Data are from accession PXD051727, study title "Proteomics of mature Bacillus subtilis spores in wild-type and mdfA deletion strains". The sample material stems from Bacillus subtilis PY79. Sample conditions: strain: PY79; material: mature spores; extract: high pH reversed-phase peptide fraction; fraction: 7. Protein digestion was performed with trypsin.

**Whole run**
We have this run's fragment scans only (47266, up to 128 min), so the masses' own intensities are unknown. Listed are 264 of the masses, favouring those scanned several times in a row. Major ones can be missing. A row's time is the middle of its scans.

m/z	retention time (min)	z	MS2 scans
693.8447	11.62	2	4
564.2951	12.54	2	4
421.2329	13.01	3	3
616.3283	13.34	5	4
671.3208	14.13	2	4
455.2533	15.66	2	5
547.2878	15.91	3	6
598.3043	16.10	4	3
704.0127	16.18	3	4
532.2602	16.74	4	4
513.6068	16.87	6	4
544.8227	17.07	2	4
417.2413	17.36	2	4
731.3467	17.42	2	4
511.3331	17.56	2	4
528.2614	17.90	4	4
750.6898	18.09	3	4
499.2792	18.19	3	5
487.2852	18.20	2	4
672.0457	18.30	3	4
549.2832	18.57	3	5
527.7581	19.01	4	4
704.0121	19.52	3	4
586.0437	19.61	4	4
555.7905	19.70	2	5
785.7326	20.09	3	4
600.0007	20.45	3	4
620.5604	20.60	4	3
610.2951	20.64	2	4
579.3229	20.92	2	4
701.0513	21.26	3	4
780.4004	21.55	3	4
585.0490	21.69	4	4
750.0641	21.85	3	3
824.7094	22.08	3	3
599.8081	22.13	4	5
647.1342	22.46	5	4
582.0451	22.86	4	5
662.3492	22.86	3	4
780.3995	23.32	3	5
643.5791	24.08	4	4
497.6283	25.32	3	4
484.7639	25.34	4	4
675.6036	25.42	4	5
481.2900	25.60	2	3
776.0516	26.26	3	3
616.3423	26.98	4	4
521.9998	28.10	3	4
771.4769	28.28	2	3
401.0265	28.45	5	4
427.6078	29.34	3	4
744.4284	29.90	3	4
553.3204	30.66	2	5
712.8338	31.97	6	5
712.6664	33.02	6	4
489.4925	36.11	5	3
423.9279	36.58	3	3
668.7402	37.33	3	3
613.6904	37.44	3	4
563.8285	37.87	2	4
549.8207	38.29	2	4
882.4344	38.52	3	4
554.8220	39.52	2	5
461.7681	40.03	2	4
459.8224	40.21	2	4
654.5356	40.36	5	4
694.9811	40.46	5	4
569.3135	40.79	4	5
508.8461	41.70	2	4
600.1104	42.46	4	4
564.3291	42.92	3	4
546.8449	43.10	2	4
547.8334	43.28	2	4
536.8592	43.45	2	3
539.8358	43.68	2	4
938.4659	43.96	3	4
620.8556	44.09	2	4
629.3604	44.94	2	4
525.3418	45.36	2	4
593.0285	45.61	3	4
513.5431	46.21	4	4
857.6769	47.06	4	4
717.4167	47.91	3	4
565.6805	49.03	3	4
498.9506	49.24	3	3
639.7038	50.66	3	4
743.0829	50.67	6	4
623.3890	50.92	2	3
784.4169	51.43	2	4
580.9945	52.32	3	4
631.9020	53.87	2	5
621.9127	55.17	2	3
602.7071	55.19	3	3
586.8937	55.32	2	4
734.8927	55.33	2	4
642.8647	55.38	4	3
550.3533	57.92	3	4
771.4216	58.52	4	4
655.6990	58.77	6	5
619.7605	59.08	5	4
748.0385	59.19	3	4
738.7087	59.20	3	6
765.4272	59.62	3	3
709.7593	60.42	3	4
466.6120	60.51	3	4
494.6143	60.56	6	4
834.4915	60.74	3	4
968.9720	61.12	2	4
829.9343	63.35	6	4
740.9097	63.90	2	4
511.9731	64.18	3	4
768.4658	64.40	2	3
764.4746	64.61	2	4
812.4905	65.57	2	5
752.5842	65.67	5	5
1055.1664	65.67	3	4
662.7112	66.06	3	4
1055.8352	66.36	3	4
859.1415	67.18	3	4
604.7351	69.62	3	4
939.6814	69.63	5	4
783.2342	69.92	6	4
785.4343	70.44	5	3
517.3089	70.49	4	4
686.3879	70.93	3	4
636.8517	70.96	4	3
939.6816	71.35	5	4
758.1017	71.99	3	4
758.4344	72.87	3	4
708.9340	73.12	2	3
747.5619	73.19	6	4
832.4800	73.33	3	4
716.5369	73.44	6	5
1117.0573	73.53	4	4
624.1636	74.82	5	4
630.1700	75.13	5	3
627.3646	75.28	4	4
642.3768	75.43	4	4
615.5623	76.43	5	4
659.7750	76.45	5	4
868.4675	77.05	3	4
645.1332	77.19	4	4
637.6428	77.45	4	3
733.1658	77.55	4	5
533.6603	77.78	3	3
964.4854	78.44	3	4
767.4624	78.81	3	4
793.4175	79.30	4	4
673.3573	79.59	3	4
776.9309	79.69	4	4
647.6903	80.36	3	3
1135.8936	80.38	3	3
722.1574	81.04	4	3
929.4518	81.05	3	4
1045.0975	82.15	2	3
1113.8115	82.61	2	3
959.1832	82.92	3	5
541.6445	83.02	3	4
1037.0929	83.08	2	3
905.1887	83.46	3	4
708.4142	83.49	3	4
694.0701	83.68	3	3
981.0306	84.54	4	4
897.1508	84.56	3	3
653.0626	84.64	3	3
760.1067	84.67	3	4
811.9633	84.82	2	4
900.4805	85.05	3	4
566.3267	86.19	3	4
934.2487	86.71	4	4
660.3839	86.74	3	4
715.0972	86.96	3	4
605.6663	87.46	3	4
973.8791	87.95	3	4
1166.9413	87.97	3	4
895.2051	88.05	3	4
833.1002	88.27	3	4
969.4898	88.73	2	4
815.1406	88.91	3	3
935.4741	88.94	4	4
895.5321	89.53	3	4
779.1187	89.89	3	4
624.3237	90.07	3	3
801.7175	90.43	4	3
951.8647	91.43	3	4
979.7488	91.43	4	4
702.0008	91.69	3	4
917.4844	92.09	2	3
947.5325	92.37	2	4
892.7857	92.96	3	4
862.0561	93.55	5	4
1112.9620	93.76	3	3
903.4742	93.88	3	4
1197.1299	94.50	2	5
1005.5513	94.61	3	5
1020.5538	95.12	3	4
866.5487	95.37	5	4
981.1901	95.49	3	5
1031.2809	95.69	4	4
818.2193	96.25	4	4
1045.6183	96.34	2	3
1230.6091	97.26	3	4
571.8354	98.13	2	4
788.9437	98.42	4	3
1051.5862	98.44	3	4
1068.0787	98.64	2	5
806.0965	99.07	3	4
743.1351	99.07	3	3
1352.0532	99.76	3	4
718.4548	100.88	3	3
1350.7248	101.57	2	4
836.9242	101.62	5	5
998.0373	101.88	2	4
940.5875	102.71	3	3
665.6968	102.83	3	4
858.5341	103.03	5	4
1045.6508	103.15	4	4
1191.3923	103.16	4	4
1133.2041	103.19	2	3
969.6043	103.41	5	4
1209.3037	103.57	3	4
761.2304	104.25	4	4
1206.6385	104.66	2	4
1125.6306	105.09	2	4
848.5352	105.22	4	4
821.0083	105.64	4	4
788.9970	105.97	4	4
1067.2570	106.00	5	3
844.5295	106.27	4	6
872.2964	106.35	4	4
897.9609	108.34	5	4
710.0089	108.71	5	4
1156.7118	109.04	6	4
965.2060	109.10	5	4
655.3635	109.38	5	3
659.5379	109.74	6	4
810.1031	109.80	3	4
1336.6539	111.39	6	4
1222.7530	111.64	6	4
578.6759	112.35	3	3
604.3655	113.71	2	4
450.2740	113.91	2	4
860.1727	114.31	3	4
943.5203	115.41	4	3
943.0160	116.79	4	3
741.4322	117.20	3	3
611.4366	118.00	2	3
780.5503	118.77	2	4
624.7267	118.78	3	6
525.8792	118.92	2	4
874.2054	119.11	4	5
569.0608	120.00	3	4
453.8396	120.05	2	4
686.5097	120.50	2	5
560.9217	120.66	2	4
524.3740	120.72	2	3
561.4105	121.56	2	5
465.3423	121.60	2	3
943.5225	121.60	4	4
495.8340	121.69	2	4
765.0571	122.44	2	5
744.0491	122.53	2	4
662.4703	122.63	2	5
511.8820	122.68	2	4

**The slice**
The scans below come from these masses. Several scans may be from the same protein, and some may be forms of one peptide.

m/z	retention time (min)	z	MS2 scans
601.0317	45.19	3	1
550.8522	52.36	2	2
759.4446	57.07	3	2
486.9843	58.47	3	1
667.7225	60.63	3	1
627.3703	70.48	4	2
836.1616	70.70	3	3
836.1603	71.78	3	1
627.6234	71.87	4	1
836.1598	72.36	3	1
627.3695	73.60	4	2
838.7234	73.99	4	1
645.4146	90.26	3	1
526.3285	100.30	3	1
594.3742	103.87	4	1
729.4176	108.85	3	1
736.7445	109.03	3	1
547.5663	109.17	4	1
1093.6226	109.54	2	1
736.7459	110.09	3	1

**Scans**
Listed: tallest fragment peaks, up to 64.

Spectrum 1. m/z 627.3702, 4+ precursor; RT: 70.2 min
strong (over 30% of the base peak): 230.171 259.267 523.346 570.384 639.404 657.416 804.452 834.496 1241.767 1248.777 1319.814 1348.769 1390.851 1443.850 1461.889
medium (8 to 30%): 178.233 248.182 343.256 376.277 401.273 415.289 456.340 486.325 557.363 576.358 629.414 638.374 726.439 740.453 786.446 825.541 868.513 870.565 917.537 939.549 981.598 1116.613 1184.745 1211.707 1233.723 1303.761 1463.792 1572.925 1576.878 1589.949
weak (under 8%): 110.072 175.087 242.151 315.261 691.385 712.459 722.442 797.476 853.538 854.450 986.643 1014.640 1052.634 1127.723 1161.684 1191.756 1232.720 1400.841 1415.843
Rank 1: (+229.16)-IINSM(+15.99)LQAAAGK(+229.16)PVN(+0.98)FK(+229.16) (0.99)
Protein: Global transcriptional regulator CodY (codY, P39779)
Fragment ions: {"y1+": 376.277, "y2+": 523.346, "y3+": 638.374, "y5+": 834.496, "y6+": 1191.756, "y7+": 1248.777, "y8+": 1319.814, "y9+": 1390.851, "y10+": 1461.889, "y11+": 1589.949, "b1+": 343.256, "b2+": 456.340, "b3+": 570.384, "b4+": 657.416, "b5+": 804.452, "b6+": 917.537, "y11-NH3+": 1572.925, "b4-H2O+": 639.404, "b5-CH4SO+": 740.453, "b5-H2O+": 786.446, "b6-CH4SO+": 853.538, "b7-CH4SO+": 981.598, "b8-CH4SO+": 1052.634, "a1+": 315.261, "int(LQ)": 242.151, "int(GK(+229.16))": 415.289, "int(AGK(+229.16))": 486.325, "int(AAGK(+229.16))": 557.363, "tag ion": 230.171}

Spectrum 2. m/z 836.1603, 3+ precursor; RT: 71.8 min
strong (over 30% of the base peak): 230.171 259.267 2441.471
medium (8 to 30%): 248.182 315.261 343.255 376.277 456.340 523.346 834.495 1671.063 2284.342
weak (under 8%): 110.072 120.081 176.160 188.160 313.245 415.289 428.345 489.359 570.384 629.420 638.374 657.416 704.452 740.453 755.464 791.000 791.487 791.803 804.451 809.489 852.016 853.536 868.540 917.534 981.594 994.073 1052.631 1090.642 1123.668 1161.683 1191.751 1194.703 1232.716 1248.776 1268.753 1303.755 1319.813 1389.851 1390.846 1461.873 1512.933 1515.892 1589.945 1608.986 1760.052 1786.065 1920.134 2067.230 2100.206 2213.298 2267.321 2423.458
Same neutral mass as scan 1, at another charge, but 2 min later. The peaks in common include that scan's y2+, y3+, y5+, y6+, y7+, y8+, y9+ and y11+.
Rank 1: (+229.16)-IINSM(+15.99)LQAAAGK(+229.16)PVN(+0.98)FK(+229.16) (0.99)
Protein: Global transcriptional regulator CodY (codY, P39779)
Fragment ions: {"y1+": 376.277, "y2+": 523.346, "y3+": 638.374, "y5+": 834.495, "y6+": 1191.751, "y7+": 1248.776, "y8+": 1319.813, "y9+": 1390.846, "y11+": 1589.945, "y12++": 852.016, "b1+": 343.255, "b2+": 456.340, "b3+": 570.384, "b4+": 657.416, "b5+": 804.451, "b6+": 917.534, "y13-CH4SO+": 1786.065, "b5-CH4SO+": 740.453, "b6-CH4SO+": 853.536, "b7-CH4SO+": 981.594, "b8-CH4SO+": 1052.631, "b9-CH4SO+": 1123.668, "b10-CH4SO+": 1194.703, "b12-CH4SO+": 1608.986, "b15-CH4SO+": 1920.134, "a1+": 315.261, "a2+": 428.345, "a4+": 629.420, "imm(F)": 120.081, "tag ion": 230.171}

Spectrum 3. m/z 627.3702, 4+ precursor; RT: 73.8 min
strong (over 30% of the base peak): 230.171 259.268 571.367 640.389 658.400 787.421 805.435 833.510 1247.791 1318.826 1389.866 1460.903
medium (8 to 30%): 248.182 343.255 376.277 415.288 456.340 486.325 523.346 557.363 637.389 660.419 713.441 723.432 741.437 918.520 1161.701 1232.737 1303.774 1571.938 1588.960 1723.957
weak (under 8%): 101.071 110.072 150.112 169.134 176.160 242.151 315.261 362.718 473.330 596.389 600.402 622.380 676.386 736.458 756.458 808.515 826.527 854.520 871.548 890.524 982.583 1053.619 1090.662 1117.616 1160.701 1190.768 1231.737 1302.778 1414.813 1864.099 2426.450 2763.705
The same precursor as scan 1, but 4 min later. A modification may sit on another residue here, which would move the fragments between the two sites. The peaks in common include scan 1's b1+, b2+, y1+ and y2+.
Rank 1: (+229.16)-IIN(+0.98)SM(+15.99)LQAAAGK(+229.16)PVNFK(+229.16) (0.99)
Protein: Global transcriptional regulator CodY (codY, P39779)
Fragment ions: {"y1+": 376.277, "y2+": 523.346, "y3+": 637.389, "y4+": 736.458, "y5+": 833.510, "y6+": 1190.768, "y7+": 1247.791, "y8+": 1318.826, "y9+": 1389.866, "y10+": 1460.903, "y11+": 1588.960, "b1+": 343.255, "b2+": 456.340, "b3+": 571.367, "b4+": 658.400, "b5+": 805.435, "b6+": 918.520, "b8+": 1117.616, "y11-NH3+": 1571.938, "b4-H2O+": 640.389, "b5-CH4SO+": 741.437, "b5-H2O+": 787.421, "b6-CH4SO+": 854.520, "b7-CH4SO+": 982.583, "b8-CH4SO+": 1053.619, "a1+": 315.261, "a6+": 890.524, "int(LQ)": 242.151, "int(GK(+229.16))": 415.288, "int(AGK(+229.16))": 486.325, "int(AAGK(+229.16))": 557.363, "imm(Q)": 101.071, "tag ion": 230.171}

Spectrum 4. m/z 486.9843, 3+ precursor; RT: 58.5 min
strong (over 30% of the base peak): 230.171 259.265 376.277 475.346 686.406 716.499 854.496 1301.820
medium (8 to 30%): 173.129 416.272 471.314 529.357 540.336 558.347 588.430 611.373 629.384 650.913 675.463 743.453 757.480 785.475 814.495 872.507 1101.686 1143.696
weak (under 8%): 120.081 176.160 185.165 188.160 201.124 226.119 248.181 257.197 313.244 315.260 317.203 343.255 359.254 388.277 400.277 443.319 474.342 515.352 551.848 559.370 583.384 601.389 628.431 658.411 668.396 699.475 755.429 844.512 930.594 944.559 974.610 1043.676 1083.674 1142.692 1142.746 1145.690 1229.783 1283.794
Rank 1: (+229.16)-SVIVN(+0.98)ALRK(+229.16) (0.98)
Protein: Global transcriptional regulator CodY (codY, P39779)
Fragment ions: {"y1+": 376.277, "y4+": 716.499, "y6+": 930.594, "y7+": 1043.676, "y8+": 1142.746, "b1+": 317.203, "b2+": 416.272, "b3+": 529.357, "b4+": 628.431, "b5+": 743.453, "b6+": 814.495, "b8+": 1083.674, "y1-NH3+": 359.254, "y2-NH3+": 515.352, "y4-NH3+": 699.475, "a2+": 388.277, "tag ion": 230.171}

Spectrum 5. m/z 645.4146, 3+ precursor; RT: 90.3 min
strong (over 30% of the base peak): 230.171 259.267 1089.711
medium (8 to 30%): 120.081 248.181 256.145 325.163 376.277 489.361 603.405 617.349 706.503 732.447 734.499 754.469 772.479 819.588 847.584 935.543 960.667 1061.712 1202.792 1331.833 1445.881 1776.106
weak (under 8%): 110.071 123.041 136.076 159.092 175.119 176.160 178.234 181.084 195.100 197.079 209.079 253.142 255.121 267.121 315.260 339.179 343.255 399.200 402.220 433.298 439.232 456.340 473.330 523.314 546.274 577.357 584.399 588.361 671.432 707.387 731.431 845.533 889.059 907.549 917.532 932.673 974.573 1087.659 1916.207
Rank 1: (+229.16)-K(+229.16)FLIELENLK(+229.16) (0.99)
Protein: Global transcriptional regulator CodY (codY, P39779)
Fragment ions: {"y1+": 376.277, "y2+": 489.361, "y3+": 603.405, "y4+": 732.447, "y5+": 845.533, "y6+": 974.573, "y7+": 1087.659, "b2+": 734.499, "b3+": 847.584, "b4+": 960.667, "b5+": 1089.711, "b6+": 1202.792, "b7+": 1331.833, "b8+": 1445.881, "a2+": 706.503, "a3+": 819.588, "a4+": 932.673, "a5+": 1061.712, "imm(F)": 120.081, "tag ion": 230.171}

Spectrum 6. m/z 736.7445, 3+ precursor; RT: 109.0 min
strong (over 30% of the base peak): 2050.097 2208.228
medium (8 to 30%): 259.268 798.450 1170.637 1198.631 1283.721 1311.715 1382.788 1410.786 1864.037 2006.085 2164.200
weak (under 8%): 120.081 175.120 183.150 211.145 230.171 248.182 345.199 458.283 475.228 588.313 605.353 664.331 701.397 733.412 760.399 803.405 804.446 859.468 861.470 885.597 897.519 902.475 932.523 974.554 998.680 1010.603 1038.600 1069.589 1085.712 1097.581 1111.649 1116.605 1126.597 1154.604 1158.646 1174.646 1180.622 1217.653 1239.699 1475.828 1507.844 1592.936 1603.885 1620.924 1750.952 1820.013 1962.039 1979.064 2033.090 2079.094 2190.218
Rank 1: none found

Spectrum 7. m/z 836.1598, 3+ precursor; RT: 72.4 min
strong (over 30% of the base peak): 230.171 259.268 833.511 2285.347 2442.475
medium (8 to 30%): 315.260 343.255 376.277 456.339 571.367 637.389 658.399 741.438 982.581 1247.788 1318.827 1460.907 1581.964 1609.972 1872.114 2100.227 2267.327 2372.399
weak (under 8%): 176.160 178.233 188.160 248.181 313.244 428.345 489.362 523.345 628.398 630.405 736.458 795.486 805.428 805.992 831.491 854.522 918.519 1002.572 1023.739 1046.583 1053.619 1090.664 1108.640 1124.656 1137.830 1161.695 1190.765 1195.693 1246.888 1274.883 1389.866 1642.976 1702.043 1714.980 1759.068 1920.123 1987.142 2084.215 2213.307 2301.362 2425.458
Same precursor as scan 2. A modification may sit on another residue here, which would move the fragments between the two sites. Shared peaks include that scan's b1+, b2+, y1+ and y2+.
Rank 1: (+229.16)-IIN(+0.98)SM(+15.99)LQAAAGK(+229.16)PVNFK(+229.16) (0.99)
Protein: Global transcriptional regulator CodY (codY, P39779)
Fragment ions: {"y1+": 376.277, "y2+": 523.345, "y3+": 637.389, "y4+": 736.458, "y5+": 833.511, "y6+": 1190.765, "y7+": 1247.788, "y8+": 1318.827, "y9+": 1389.866, "y10+": 1460.907, "y12+": 1702.043, "b1+": 343.255, "b2+": 456.339, "b3+": 571.367, "b4+": 658.399, "b5+": 805.428, "b6+": 918.519, "b7+": 1046.583, "y14-CH4SO+": 1872.114, "y15-CH4SO+": 1987.142, "y16-CH4SO+": 2100.227, "b5-CH4SO+": 741.438, "b6-CH4SO+": 854.522, "b7-CH4SO+": 982.581, "b8-CH4SO+": 1053.619, "b9-CH4SO+": 1124.656, "b10-CH4SO+": 1195.693, "b12-CH4SO+": 1609.972, "a1+": 315.260, "a2+": 428.345, "a4+": 630.405, "tag ion": 230.171}

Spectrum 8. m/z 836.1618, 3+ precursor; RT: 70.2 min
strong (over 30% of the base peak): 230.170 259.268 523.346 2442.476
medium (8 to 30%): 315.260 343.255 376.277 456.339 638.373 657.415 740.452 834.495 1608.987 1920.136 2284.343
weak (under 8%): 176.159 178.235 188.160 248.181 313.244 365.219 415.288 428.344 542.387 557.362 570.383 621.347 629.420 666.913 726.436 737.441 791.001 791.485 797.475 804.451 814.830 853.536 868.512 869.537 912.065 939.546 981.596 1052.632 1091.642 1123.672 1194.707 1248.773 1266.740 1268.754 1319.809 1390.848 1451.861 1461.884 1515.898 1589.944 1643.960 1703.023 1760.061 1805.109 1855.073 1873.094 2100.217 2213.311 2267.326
Same precursor as scan 2, but 2 min earlier. Shared peaks include scan 2's y1+, y2+, y3+, y5+, y7+, y8+, y9+ and y11+.
Rank 1: (+229.16)-IINSM(+15.99)LQAAAGK(+229.16)PVN(+0.98)FK(+229.16) (0.99)
Protein: Global transcriptional regulator CodY (codY, P39779)
Fragment ions: {"y1+": 376.277, "y2+": 523.346, "y3+": 638.373, "y4+": 737.441, "y5+": 834.495, "y7+": 1248.773, "y8+": 1319.809, "y9+": 1390.848, "y10+": 1461.884, "y11+": 1589.944, "y12+": 1703.023, "b1+": 343.255, "b2+": 456.339, "b3+": 570.383, "b4+": 657.415, "b5+": 804.451, "y3-NH3+": 621.347, "y14-CH4SO+": 1873.094, "y16-CH4SO+": 2100.217, "b5-CH4SO+": 740.452, "b6-CH4SO+": 853.536, "b7-CH4SO+": 981.596, "b8-CH4SO+": 1052.632, "b9-CH4SO+": 1123.672, "b10-CH4SO+": 1194.707, "b12-CH4SO+": 1608.987, "b14-CH4SO+": 1805.109, "b15-CH4SO+": 1920.136, "a1+": 315.260, "a2+": 428.344, "a3+": 542.387, "a4+": 629.420, "precursor-CH4SO+++": 814.830, "int(AAGK(+229.16))": 557.362, "tag ion": 230.170}

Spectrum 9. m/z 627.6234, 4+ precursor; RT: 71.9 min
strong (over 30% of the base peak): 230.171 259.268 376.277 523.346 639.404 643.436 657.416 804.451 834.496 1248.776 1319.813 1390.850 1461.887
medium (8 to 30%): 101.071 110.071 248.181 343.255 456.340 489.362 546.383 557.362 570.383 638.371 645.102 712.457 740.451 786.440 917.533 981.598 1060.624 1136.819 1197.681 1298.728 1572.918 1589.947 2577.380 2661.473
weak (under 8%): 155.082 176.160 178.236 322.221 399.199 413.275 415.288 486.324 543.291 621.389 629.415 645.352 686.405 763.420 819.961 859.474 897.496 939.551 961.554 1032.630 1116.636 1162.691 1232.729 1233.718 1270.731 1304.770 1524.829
Rank 1: (+229.16)-IINSM(+15.99)LQAAAGK(+229.16)PVN(+0.98)FK(+229.16) picked at isotope +1 (0.90)
Protein: Global transcriptional regulator CodY (codY, P39779)
Fragment ions: {"y1+": 376.277, "y2+": 523.346, "y3+": 638.371, "y5+": 834.496, "y7+": 1248.776, "y8+": 1319.813, "y9+": 1390.850, "y10+": 1461.887, "y11+": 1589.947, "b1+": 343.255, "b2+": 456.340, "b3+": 570.383, "b4+": 657.416, "b5+": 804.451, "b6+": 917.533, "b8+": 1116.636, "y11-NH3+": 1572.918, "b4-H2O+": 639.404, "b5-CH4SO+": 740.451, "b5-H2O+": 786.440, "b7-CH4SO+": 981.598, "int(GK(+229.16))": 415.288, "int(AGK(+229.16))": 486.324, "int(AAGK(+229.16))": 557.362, "imm(Q)": 101.071, "tag ion": 230.171}

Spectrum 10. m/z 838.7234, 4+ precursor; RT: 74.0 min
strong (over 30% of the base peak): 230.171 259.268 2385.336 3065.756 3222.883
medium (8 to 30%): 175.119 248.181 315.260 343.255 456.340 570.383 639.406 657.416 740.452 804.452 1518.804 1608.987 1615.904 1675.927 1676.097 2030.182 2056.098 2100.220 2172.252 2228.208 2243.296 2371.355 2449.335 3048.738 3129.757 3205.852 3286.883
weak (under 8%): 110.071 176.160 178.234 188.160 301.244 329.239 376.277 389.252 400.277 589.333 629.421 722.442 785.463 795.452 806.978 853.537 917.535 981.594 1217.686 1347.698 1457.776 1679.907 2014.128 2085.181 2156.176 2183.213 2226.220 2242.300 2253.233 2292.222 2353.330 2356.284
Relative to scan 8, this peptide measures about 845.40 Da heavier. Recurring here: scan 8's b1+, b2+, b3+, b4+ and b5+. Shifted by that mass: that scan's y5+ to 1679.907 (y12+ here).
Rank 1: (+229.16)-IINSM(+15.99)LQAAAGK(+229.16)PVNFK(+229.16)EM(+15.99)AETLR (0.90)
Protein: Global transcriptional regulator CodY (codY, P39779)
Fragment ions: {"y1+": 175.119, "y3+": 389.252, "y5+": 589.333, "y12+": 1679.907, "b1+": 343.255, "b2+": 456.340, "b3+": 570.383, "b4+": 657.416, "b5+": 804.452, "b6+": 917.535, "y12-CH4SO+": 1615.904, "y14-CH4SO+": 2030.182, "y16-CH4SO+": 2172.252, "y17-CH4SO+": 2243.296, "y18-CH4SO+": 2371.355, "b4-H2O+": 639.406, "b5-CH4SO+": 740.452, "b6-CH4SO+": 853.537, "b7-CH4SO+": 981.594, "b12-CH4SO+": 1608.987, "a1+": 315.260, "a4+": 629.421, "tag ion": 230.171}

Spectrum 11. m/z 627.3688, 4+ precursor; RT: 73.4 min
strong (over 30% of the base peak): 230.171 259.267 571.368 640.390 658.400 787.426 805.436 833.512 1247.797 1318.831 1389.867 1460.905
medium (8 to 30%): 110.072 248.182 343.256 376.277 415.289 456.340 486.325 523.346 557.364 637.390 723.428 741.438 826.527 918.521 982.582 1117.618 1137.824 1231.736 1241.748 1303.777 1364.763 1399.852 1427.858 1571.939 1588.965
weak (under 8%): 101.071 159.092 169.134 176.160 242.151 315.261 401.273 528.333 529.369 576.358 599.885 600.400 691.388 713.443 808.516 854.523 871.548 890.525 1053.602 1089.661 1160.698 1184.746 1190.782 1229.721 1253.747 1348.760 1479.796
The same precursor as scan 1, but 3 min later. A modification may sit on another residue here, which would move the fragments between the two sites. Recurring here: that scan's b1+, b2+, y1+ and y2+.
Rank 1: (+229.16)-IIN(+0.98)SM(+15.99)LQAAAGK(+229.16)PVNFK(+229.16) (0.99)
Protein: Global transcriptional regulator CodY (codY, P39779)
Fragment ions: {"y1+": 376.277, "y2+": 523.346, "y3+": 637.390, "y5+": 833.512, "y6+": 1190.782, "y7+": 1247.797, "y8+": 1318.831, "y9+": 1389.867, "y10+": 1460.905, "y11+": 1588.965, "b1+": 343.256, "b2+": 456.340, "b3+": 571.368, "b4+": 658.400, "b5+": 805.436, "b6+": 918.521, "b8+": 1117.618, "y11-NH3+": 1571.939, "b4-H2O+": 640.390, "b5-CH4SO+": 741.438, "b5-H2O+": 787.426, "b6-CH4SO+": 854.523, "b7-CH4SO+": 982.582, "a1+": 315.261, "a6+": 890.525, "precursor++": 1253.747, "int(LQ)": 242.151, "int(GK(+229.16))": 415.289, "int(AGK(+229.16))": 486.325, "int(AAGK(+229.16))": 557.364, "imm(Q)": 101.071, "tag ion": 230.171}

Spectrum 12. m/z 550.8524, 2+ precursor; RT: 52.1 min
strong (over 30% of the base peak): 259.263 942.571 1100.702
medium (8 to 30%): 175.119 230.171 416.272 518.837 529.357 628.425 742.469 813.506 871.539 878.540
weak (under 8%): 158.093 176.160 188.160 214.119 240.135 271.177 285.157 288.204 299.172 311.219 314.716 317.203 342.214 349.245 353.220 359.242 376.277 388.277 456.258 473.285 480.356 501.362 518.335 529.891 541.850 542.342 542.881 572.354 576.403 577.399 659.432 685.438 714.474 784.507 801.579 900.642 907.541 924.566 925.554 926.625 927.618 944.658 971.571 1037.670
Compared with scan 4, this peptide measures about 358.24 Da lighter. Shared peaks include that scan's b1+, b2+, b3+ and b4+. Shifted by that mass: that scan's y6+ to 572.354 (y5+ here), y7+ to 685.438 (y6+ here), y8+ to 784.507 (y7+ here).
Rank 1: (+229.16)-SVIVNALR (0.99)
Protein: Global transcriptional regulator CodY (codY, P39779)
Fragment ions: {"y1+": 175.119, "y2+": 288.204, "y3+": 359.242, "y4+": 473.285, "y5+": 572.354, "y6+": 685.438, "y7+": 784.507, "b1+": 317.203, "b2+": 416.272, "b3+": 529.357, "b4+": 628.425, "b5+": 742.469, "b6+": 813.506, "y1-NH3+": 158.093, "y2-NH3+": 271.177, "y3-NH3+": 342.214, "y4-NH3+": 456.258, "a2+": 388.277, "a3+": 501.362, "a5+": 714.474, "precursor-H2O++": 541.850, "precursor-NH3++": 542.342, "precursor+": 1100.702, "int(VNA)": 285.157, "int(NAL)": 299.172, "tag ion": 230.171}

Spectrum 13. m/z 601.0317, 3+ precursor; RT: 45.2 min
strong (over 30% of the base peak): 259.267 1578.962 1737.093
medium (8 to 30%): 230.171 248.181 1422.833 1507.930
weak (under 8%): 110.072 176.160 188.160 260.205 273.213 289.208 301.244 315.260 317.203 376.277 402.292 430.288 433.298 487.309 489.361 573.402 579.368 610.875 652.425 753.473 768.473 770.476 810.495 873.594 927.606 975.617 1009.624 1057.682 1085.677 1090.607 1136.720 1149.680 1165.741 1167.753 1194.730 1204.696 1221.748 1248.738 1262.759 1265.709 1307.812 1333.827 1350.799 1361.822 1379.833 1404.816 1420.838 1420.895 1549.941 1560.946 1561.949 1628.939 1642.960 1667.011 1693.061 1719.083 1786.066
Rank 1: (+229.16)-SLGM(+15.99)K(+229.16)GTYIK(+229.16) (0.90)
Protein: Global transcriptional regulator CodY (codY, P39779)
Fragment ions: {"y1+": 376.277, "y2+": 489.361, "y3+": 652.425, "y4+": 753.473, "y5+": 810.495, "y6+": 1167.753, "b1+": 317.203, "b2+": 430.288, "b3+": 487.309, "b7+": 1149.680, "y8-CH4SO+": 1307.812, "y9-CH4SO+": 1420.895, "b5-CH4SO+": 927.606, "b7-CH4SO+": 1085.677, "b8-CH4SO+": 1248.738, "b9-CH4SO+": 1361.822, "a1+": 289.208, "a2+": 402.292, "tag ion": 230.171}

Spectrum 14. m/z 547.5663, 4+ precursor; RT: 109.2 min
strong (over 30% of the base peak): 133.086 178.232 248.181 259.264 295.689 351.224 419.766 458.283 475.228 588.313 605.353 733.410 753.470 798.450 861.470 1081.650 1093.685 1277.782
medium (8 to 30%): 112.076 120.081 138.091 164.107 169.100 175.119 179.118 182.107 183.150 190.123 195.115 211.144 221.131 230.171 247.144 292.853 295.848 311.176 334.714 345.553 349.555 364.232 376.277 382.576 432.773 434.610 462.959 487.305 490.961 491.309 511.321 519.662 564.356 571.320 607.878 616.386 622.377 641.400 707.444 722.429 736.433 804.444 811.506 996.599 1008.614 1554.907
Rank 1: (+229.16)-DLFQAGLTTIVPIIGGGER picked at isotope +1 (0.99)
Protein: Global transcriptional regulator CodY (codY, P39779)
Fragment ions: {"y1+": 175.119, "y5+": 475.228, "y6+": 588.313, "y8+": 798.450, "b2+": 458.283, "b3+": 605.353, "b4+": 733.410, "b5+": 804.444, "b6+": 861.470, "imm(F)": 120.081, "tag ion": 230.171}

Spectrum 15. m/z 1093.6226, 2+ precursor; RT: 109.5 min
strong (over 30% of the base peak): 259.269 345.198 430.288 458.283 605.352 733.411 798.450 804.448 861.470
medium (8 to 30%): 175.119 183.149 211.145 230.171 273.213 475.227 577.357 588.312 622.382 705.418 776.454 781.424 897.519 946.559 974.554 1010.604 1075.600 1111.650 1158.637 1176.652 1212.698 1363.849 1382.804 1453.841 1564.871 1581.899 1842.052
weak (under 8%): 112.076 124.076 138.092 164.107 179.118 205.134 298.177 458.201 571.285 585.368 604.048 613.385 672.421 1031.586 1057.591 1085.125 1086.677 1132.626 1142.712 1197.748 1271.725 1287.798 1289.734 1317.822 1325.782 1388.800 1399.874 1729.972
Rank 1: (+229.16)-DLFQAGLTTIVPIIGGGER (0.99)
Protein: Global transcriptional regulator CodY (codY, P39779)
Fragment ions: {"y1+": 175.119, "y5+": 475.227, "y6+": 588.312, "y8+": 798.450, "y9+": 897.519, "y10+": 1010.604, "y11+": 1111.650, "y12+": 1212.698, "y13+": 1325.782, "y14+": 1382.804, "y15+": 1453.841, "y16+": 1581.899, "y18+": 1842.052, "b1+": 345.198, "b2+": 458.283, "b3+": 605.352, "b4+": 733.411, "b5+": 804.448, "b6+": 861.470, "b7+": 974.554, "b8+": 1075.600, "b9+": 1176.652, "b10+": 1289.734, "b11+": 1388.800, "y5-NH3+": 458.201, "y6-NH3+": 571.285, "y8-NH3+": 781.424, "y16-NH3+": 1564.871, "b8-H2O+": 1057.591, "b9-H2O+": 1158.637, "b10-H2O+": 1271.725, "a2+": 430.288, "a3+": 577.357, "a4+": 705.418, "a5+": 776.454, "a7+": 946.559, "int(PI-CO)": 183.149, "int(PI)": 211.145, "tag ion": 230.171}

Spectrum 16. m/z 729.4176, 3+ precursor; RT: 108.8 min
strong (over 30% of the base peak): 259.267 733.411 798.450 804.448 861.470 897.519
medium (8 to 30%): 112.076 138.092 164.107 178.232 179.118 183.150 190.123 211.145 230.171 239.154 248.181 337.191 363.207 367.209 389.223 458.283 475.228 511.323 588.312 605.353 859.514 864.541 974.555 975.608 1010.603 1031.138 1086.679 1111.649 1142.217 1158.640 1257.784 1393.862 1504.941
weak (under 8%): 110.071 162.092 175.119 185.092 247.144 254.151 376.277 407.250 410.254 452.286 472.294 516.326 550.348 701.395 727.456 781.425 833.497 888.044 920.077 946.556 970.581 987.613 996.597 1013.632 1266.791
Same neutral mass as scan 15, at another charge. Shared peaks include scan 15's b7+, y1+, y5+, y6+, y8+, y9+, y10+ and y11+.
Rank 1: (+229.16)-DLFQAGLTTIVPIIGGGER (0.99)
Protein: Global transcriptional regulator CodY (codY, P39779)
Fragment ions: {"y1+": 175.119, "y5+": 475.228, "y6+": 588.312, "y7+": 701.395, "y8+": 798.450, "y9+": 897.519, "y10+": 1010.603, "y11+": 1111.649, "b2+": 458.283, "b3+": 605.353, "b4+": 733.411, "b5+": 804.448, "b6+": 861.470, "b7+": 974.555, "y8-NH3+": 781.425, "b9-H2O+": 1158.640, "a7+": 946.556, "int(PI-CO)": 183.150, "int(PI)": 211.145, "int(LFQ)": 389.223, "tag ion": 230.171}

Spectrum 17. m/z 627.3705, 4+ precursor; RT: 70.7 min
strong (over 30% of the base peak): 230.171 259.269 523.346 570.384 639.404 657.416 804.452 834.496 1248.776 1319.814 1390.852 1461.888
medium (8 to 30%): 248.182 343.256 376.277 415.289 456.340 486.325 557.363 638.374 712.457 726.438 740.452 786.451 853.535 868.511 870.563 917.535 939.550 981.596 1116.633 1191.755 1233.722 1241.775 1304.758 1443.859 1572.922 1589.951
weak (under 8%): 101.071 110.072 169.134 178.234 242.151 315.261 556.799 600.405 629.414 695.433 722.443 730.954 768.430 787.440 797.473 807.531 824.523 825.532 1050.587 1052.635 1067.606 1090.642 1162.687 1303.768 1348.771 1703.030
Same precursor as scan 1. Recurring here: scan 1's y3+, y5+, y6+, y7+, y8+, y9+, y10+ and y11+.
Rank 1: (+229.16)-IINSM(+15.99)LQAAAGK(+229.16)PVN(+0.98)FK(+229.16) (0.99)
Protein: Global transcriptional regulator CodY (codY, P39779)
Fragment ions: {"y1+": 376.277, "y2+": 523.346, "y3+": 638.374, "y5+": 834.496, "y6+": 1191.755, "y7+": 1248.776, "y8+": 1319.814, "y9+": 1390.852, "y10+": 1461.888, "y11+": 1589.951, "y12+": 1703.030, "b1+": 343.256, "b2+": 456.340, "b3+": 570.384, "b4+": 657.416, "b5+": 804.452, "b6+": 917.535, "b8+": 1116.633, "y11-NH3+": 1572.922, "b4-H2O+": 639.404, "b5-CH4SO+": 740.452, "b6-CH4SO+": 853.535, "b7-CH4SO+": 981.596, "b8-CH4SO+": 1052.635, "a1+": 315.261, "int(LQ)": 242.151, "int(GK(+229.16))": 415.289, "int(AGK(+229.16))": 486.325, "int(AAGK(+229.16))": 557.363, "imm(Q)": 101.071, "tag ion": 230.171}

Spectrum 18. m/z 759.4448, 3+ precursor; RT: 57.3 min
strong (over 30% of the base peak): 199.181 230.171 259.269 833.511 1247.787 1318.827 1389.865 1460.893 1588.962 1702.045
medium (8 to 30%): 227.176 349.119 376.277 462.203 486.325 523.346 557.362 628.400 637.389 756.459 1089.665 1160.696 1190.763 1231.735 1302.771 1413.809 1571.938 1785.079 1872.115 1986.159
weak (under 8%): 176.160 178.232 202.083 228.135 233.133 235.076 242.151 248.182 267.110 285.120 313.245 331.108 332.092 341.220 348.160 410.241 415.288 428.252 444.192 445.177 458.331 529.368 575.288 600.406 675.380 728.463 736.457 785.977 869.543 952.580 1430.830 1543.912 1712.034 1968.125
Against scan 11, the neutral mass is about 230.13 Da lighter. Recurring here: scan 11's y3+, y5+, y6+, y7+, y8+, y9+, y10+ and y11+.
Rank 1: IINSM(+15.99)LQAAAGK(+229.16)PVNFK(+229.16) (0.99)
Protein: Global transcriptional regulator CodY (codY, P39779)
Fragment ions: {"y1+": 376.277, "y2+": 523.346, "y3+": 637.389, "y4+": 736.457, "y5+": 833.511, "y6+": 1190.763, "y7+": 1247.787, "y8+": 1318.827, "y9+": 1389.865, "y10+": 1460.893, "y11+": 1588.962, "y12+": 1702.045, "b2+": 227.176, "b3+": 341.220, "b4+": 428.252, "b5+": 575.288, "y11-NH3+": 1571.938, "y13-CH4SO+": 1785.079, "y14-CH4SO+": 1872.115, "y15-CH4SO+": 1986.159, "b4-H2O+": 410.241, "a2+": 199.181, "int(NS)": 202.083, "int(IN)": 228.135, "int(SM(+15.99))": 235.076, "int(LQ)": 242.151, "int(NSM(+15.99)-H2O)": 331.108, "int(SM(+15.99)L)": 348.160, "int(NSM(+15.99))": 349.119, "int(GK(+229.16))": 415.288, "int(INSM(+15.99))": 462.203, "int(AGK(+229.16))": 486.325, "int(AAGK(+229.16))": 557.362, "tag ion": 230.171}

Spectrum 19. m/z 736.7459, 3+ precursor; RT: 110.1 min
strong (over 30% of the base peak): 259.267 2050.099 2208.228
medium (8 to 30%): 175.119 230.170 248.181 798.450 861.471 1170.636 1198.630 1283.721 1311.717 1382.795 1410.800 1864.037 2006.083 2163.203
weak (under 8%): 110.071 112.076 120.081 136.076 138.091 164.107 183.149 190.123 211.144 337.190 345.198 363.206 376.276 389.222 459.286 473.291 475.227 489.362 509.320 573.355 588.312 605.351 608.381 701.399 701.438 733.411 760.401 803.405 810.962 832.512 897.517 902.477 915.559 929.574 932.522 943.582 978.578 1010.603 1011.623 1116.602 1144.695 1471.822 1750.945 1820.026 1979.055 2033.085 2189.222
Rank 1: not identified

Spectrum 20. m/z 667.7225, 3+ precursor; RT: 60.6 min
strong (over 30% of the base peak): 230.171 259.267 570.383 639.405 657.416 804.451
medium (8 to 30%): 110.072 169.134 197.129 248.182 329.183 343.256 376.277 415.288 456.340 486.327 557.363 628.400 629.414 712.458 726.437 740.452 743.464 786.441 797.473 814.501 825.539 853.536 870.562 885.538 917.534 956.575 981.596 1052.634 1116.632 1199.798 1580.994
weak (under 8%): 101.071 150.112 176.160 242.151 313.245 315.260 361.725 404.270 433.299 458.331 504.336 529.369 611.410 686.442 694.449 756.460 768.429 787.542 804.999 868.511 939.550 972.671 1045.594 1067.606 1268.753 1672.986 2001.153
Relative to scan 10, the neutral mass is about 1350.72 Da lighter. Recurring here: scan 10's b1+, b2+, b3+, b4+, b5+ and b6+. Shifted by that mass: that scan's y12+ to 329.183 (y3+ here).
Rank 1: (+229.16)-IINSM(+15.99)LQAAAGK(+229.16)PVN (0.99)
Protein: Global transcriptional regulator CodY (codY, P39779)
Fragment ions: {"y3+": 329.183, "y4+": 686.442, "y5+": 743.464, "y6+": 814.501, "y7+": 885.538, "y8+": 956.575, "b1+": 343.256, "b2+": 456.340, "b3+": 570.383, "b4+": 657.416, "b5+": 804.451, "b6+": 917.534, "b7+": 1045.594, "b8+": 1116.632, "b12+": 1672.986, "y5-NH3+": 726.437, "y6-NH3+": 797.473, "y7-NH3+": 868.511, "y8-NH3+": 939.550, "y9-NH3+": 1067.606, "b4-H2O+": 639.405, "b5-CH4SO+": 740.452, "b5-H2O+": 786.441, "b6-CH4SO+": 853.536, "b7-CH4SO+": 981.596, "b8-CH4SO+": 1052.634, "a1+": 315.260, "precursor+": 2001.153, "int(PV-CO)": 169.134, "int(PV)": 197.129, "int(LQ)": 242.151, "int(GK(+229.16))": 415.288, "int(AGK(+229.16))": 486.327, "int(AAGK(+229.16))": 557.363, "int(GK(+229.16)PV)": 611.410, "imm(Q)": 101.071, "tag ion": 230.171}

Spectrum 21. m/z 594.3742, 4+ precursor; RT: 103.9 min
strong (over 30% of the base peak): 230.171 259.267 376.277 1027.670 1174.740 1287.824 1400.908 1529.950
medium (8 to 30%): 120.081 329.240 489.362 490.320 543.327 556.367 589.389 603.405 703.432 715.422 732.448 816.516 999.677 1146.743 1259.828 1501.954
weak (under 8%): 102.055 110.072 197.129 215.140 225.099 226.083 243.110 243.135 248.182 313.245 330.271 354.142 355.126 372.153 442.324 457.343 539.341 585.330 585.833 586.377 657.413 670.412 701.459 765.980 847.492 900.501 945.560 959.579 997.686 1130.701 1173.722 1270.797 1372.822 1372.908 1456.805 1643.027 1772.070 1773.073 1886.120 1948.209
Relative to scan 5, the neutral mass is about 440.25 Da heavier. Recurring here: that scan's y1+, y2+, y3+ and y4+. Shifted by that mass: scan 5's b2+ to 1174.740 (b6+ here), b3+ to 1287.824 (b7+ here), b4+ to 1400.908 (b8+ here), b5+ to 1529.950 (b9+ here), b6+ to 1643.027 (b10+ here).
Rank 1: (+229.16)-VLNNK(+229.16)FLIELENLK(+229.16) (0.99)
Protein: Global transcriptional regulator CodY (codY, P39779)
Fragment ions: {"y1+": 376.277, "y2+": 489.362, "y3+": 603.405, "y4+": 732.448, "b1+": 329.240, "b2+": 442.324, "b3+": 556.367, "b4+": 670.412, "b5+": 1027.670, "b6+": 1174.740, "b7+": 1287.824, "b8+": 1400.908, "b9+": 1529.950, "b10+": 1643.027, "b11+": 1772.070, "b12+": 1886.120, "y3-NH3+": 586.377, "y4-NH3+": 715.422, "b3-NH3+": 539.341, "b7-NH3+": 1270.797, "a5+": 999.677, "a6+": 1146.743, "a7+": 1259.828, "a8+": 1372.908, "a9+": 1501.954, "int(IE-CO)": 215.140, "int(IE)": 243.135, "imm(E)": 102.055, "imm(F)": 120.081, "tag ion": 230.171, "b11+ M+1": 1773.073}

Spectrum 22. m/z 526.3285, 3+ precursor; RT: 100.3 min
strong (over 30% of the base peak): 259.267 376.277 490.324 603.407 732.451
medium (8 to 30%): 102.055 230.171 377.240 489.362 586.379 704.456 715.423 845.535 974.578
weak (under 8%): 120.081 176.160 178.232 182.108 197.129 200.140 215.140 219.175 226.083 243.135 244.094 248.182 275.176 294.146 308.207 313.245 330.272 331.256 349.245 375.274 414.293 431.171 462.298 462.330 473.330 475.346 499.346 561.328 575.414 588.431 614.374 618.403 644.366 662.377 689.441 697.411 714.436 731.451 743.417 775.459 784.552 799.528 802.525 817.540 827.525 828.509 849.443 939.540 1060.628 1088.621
Compared with scan 5, the neutral mass is about 357.26 Da lighter. Shared peaks include scan 5's y1+ and y2+. Moved by the same mass: that scan's b2+ to 377.240 (b1+ here), b3+ to 490.324 (b2+ here), b4+ to 603.407 (b3+ here), b5+ to 732.451 (b4+ here), b6+ to 845.535 (b5+ here).
Rank 1: (+229.16)-FLIELENLK(+229.16) (0.99)
Protein: Global transcriptional regulator CodY (codY, P39779)
Fragment ions: {"y1+": 376.277, "y2+": 489.362, "b1+": 377.240, "b2+": 490.324, "b3+": 603.407, "b4+": 732.451, "b5+": 845.535, "b6+": 974.578, "b7+": 1088.621, "y3-NH3+": 586.379, "y4-NH3+": 715.423, "y5-NH3+": 828.509, "b4-H2O+": 714.436, "b5-H2O+": 827.525, "a1+": 349.245, "a2+": 462.330, "a3+": 575.414, "a4+": 704.456, "a5+": 817.540, "a7+": 1060.628, "int(IE-CO)": 215.140, "int(EN-H2O)": 226.083, "int(IE)": 243.135, "int(EN)": 244.094, "imm(E)": 102.055, "imm(F)": 120.081, "tag ion": 230.171}

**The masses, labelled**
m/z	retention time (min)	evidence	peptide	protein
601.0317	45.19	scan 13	(+229.16)-SLGM(+15.99)K(+229.16)GTYIK(+229.16)	codY
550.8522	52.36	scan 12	(+229.16)-SVIVNALR	codY
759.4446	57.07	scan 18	IINSM(+15.99)LQAAAGK(+229.16)PVNFK(+229.16)	codY
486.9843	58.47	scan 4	(+229.16)-SVIVN(+0.98)ALRK(+229.16)	codY
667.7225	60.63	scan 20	(+229.16)-IINSM(+15.99)LQAAAGK(+229.16)PVN	codY
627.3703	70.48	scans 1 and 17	(+229.16)-IINSM(+15.99)LQAAAGK(+229.16)PVN(+0.98)FK(+229.16)	codY
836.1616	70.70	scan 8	(+229.16)-IINSM(+15.99)LQAAAGK(+229.16)PVN(+0.98)FK(+229.16)	codY
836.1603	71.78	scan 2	(+229.16)-IINSM(+15.99)LQAAAGK(+229.16)PVN(+0.98)FK(+229.16)	codY
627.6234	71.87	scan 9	(+229.16)-IINSM(+15.99)LQAAAGK(+229.16)PVN(+0.98)FK(+229.16) picked at isotope +1	codY
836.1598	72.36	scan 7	(+229.16)-IIN(+0.98)SM(+15.99)LQAAAGK(+229.16)PVNFK(+229.16)	codY
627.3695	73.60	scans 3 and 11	(+229.16)-IIN(+0.98)SM(+15.99)LQAAAGK(+229.16)PVNFK(+229.16)	codY
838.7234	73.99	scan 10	(+229.16)-IINSM(+15.99)LQAAAGK(+229.16)PVNFK(+229.16)EM(+15.99)AETLR	codY
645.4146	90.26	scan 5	(+229.16)-K(+229.16)FLIELENLK(+229.16)	codY
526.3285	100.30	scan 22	(+229.16)-FLIELENLK(+229.16)	codY
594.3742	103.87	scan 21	(+229.16)-VLNNK(+229.16)FLIELENLK(+229.16)	codY
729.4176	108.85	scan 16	(+229.16)-DLFQAGLTTIVPIIGGGER	codY
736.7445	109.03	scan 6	no label	-
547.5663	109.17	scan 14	(+229.16)-DLFQAGLTTIVPIIGGGER picked at isotope +1	codY
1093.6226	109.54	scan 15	(+229.16)-DLFQAGLTTIVPIIGGGER	codY
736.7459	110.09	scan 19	no label	-

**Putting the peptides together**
- Scans 1, 2, 3, 4, 5, 7, 8, 9, 10, 11, 12, 13, 14, 15, 16, 17, 18, 20, 21 and 22: 10 peptides of Global transcriptional regulator CodY (codY, P39779). These scans cover residues 9-32, 104-122, 215-223 and 234-257 of its 259 residues.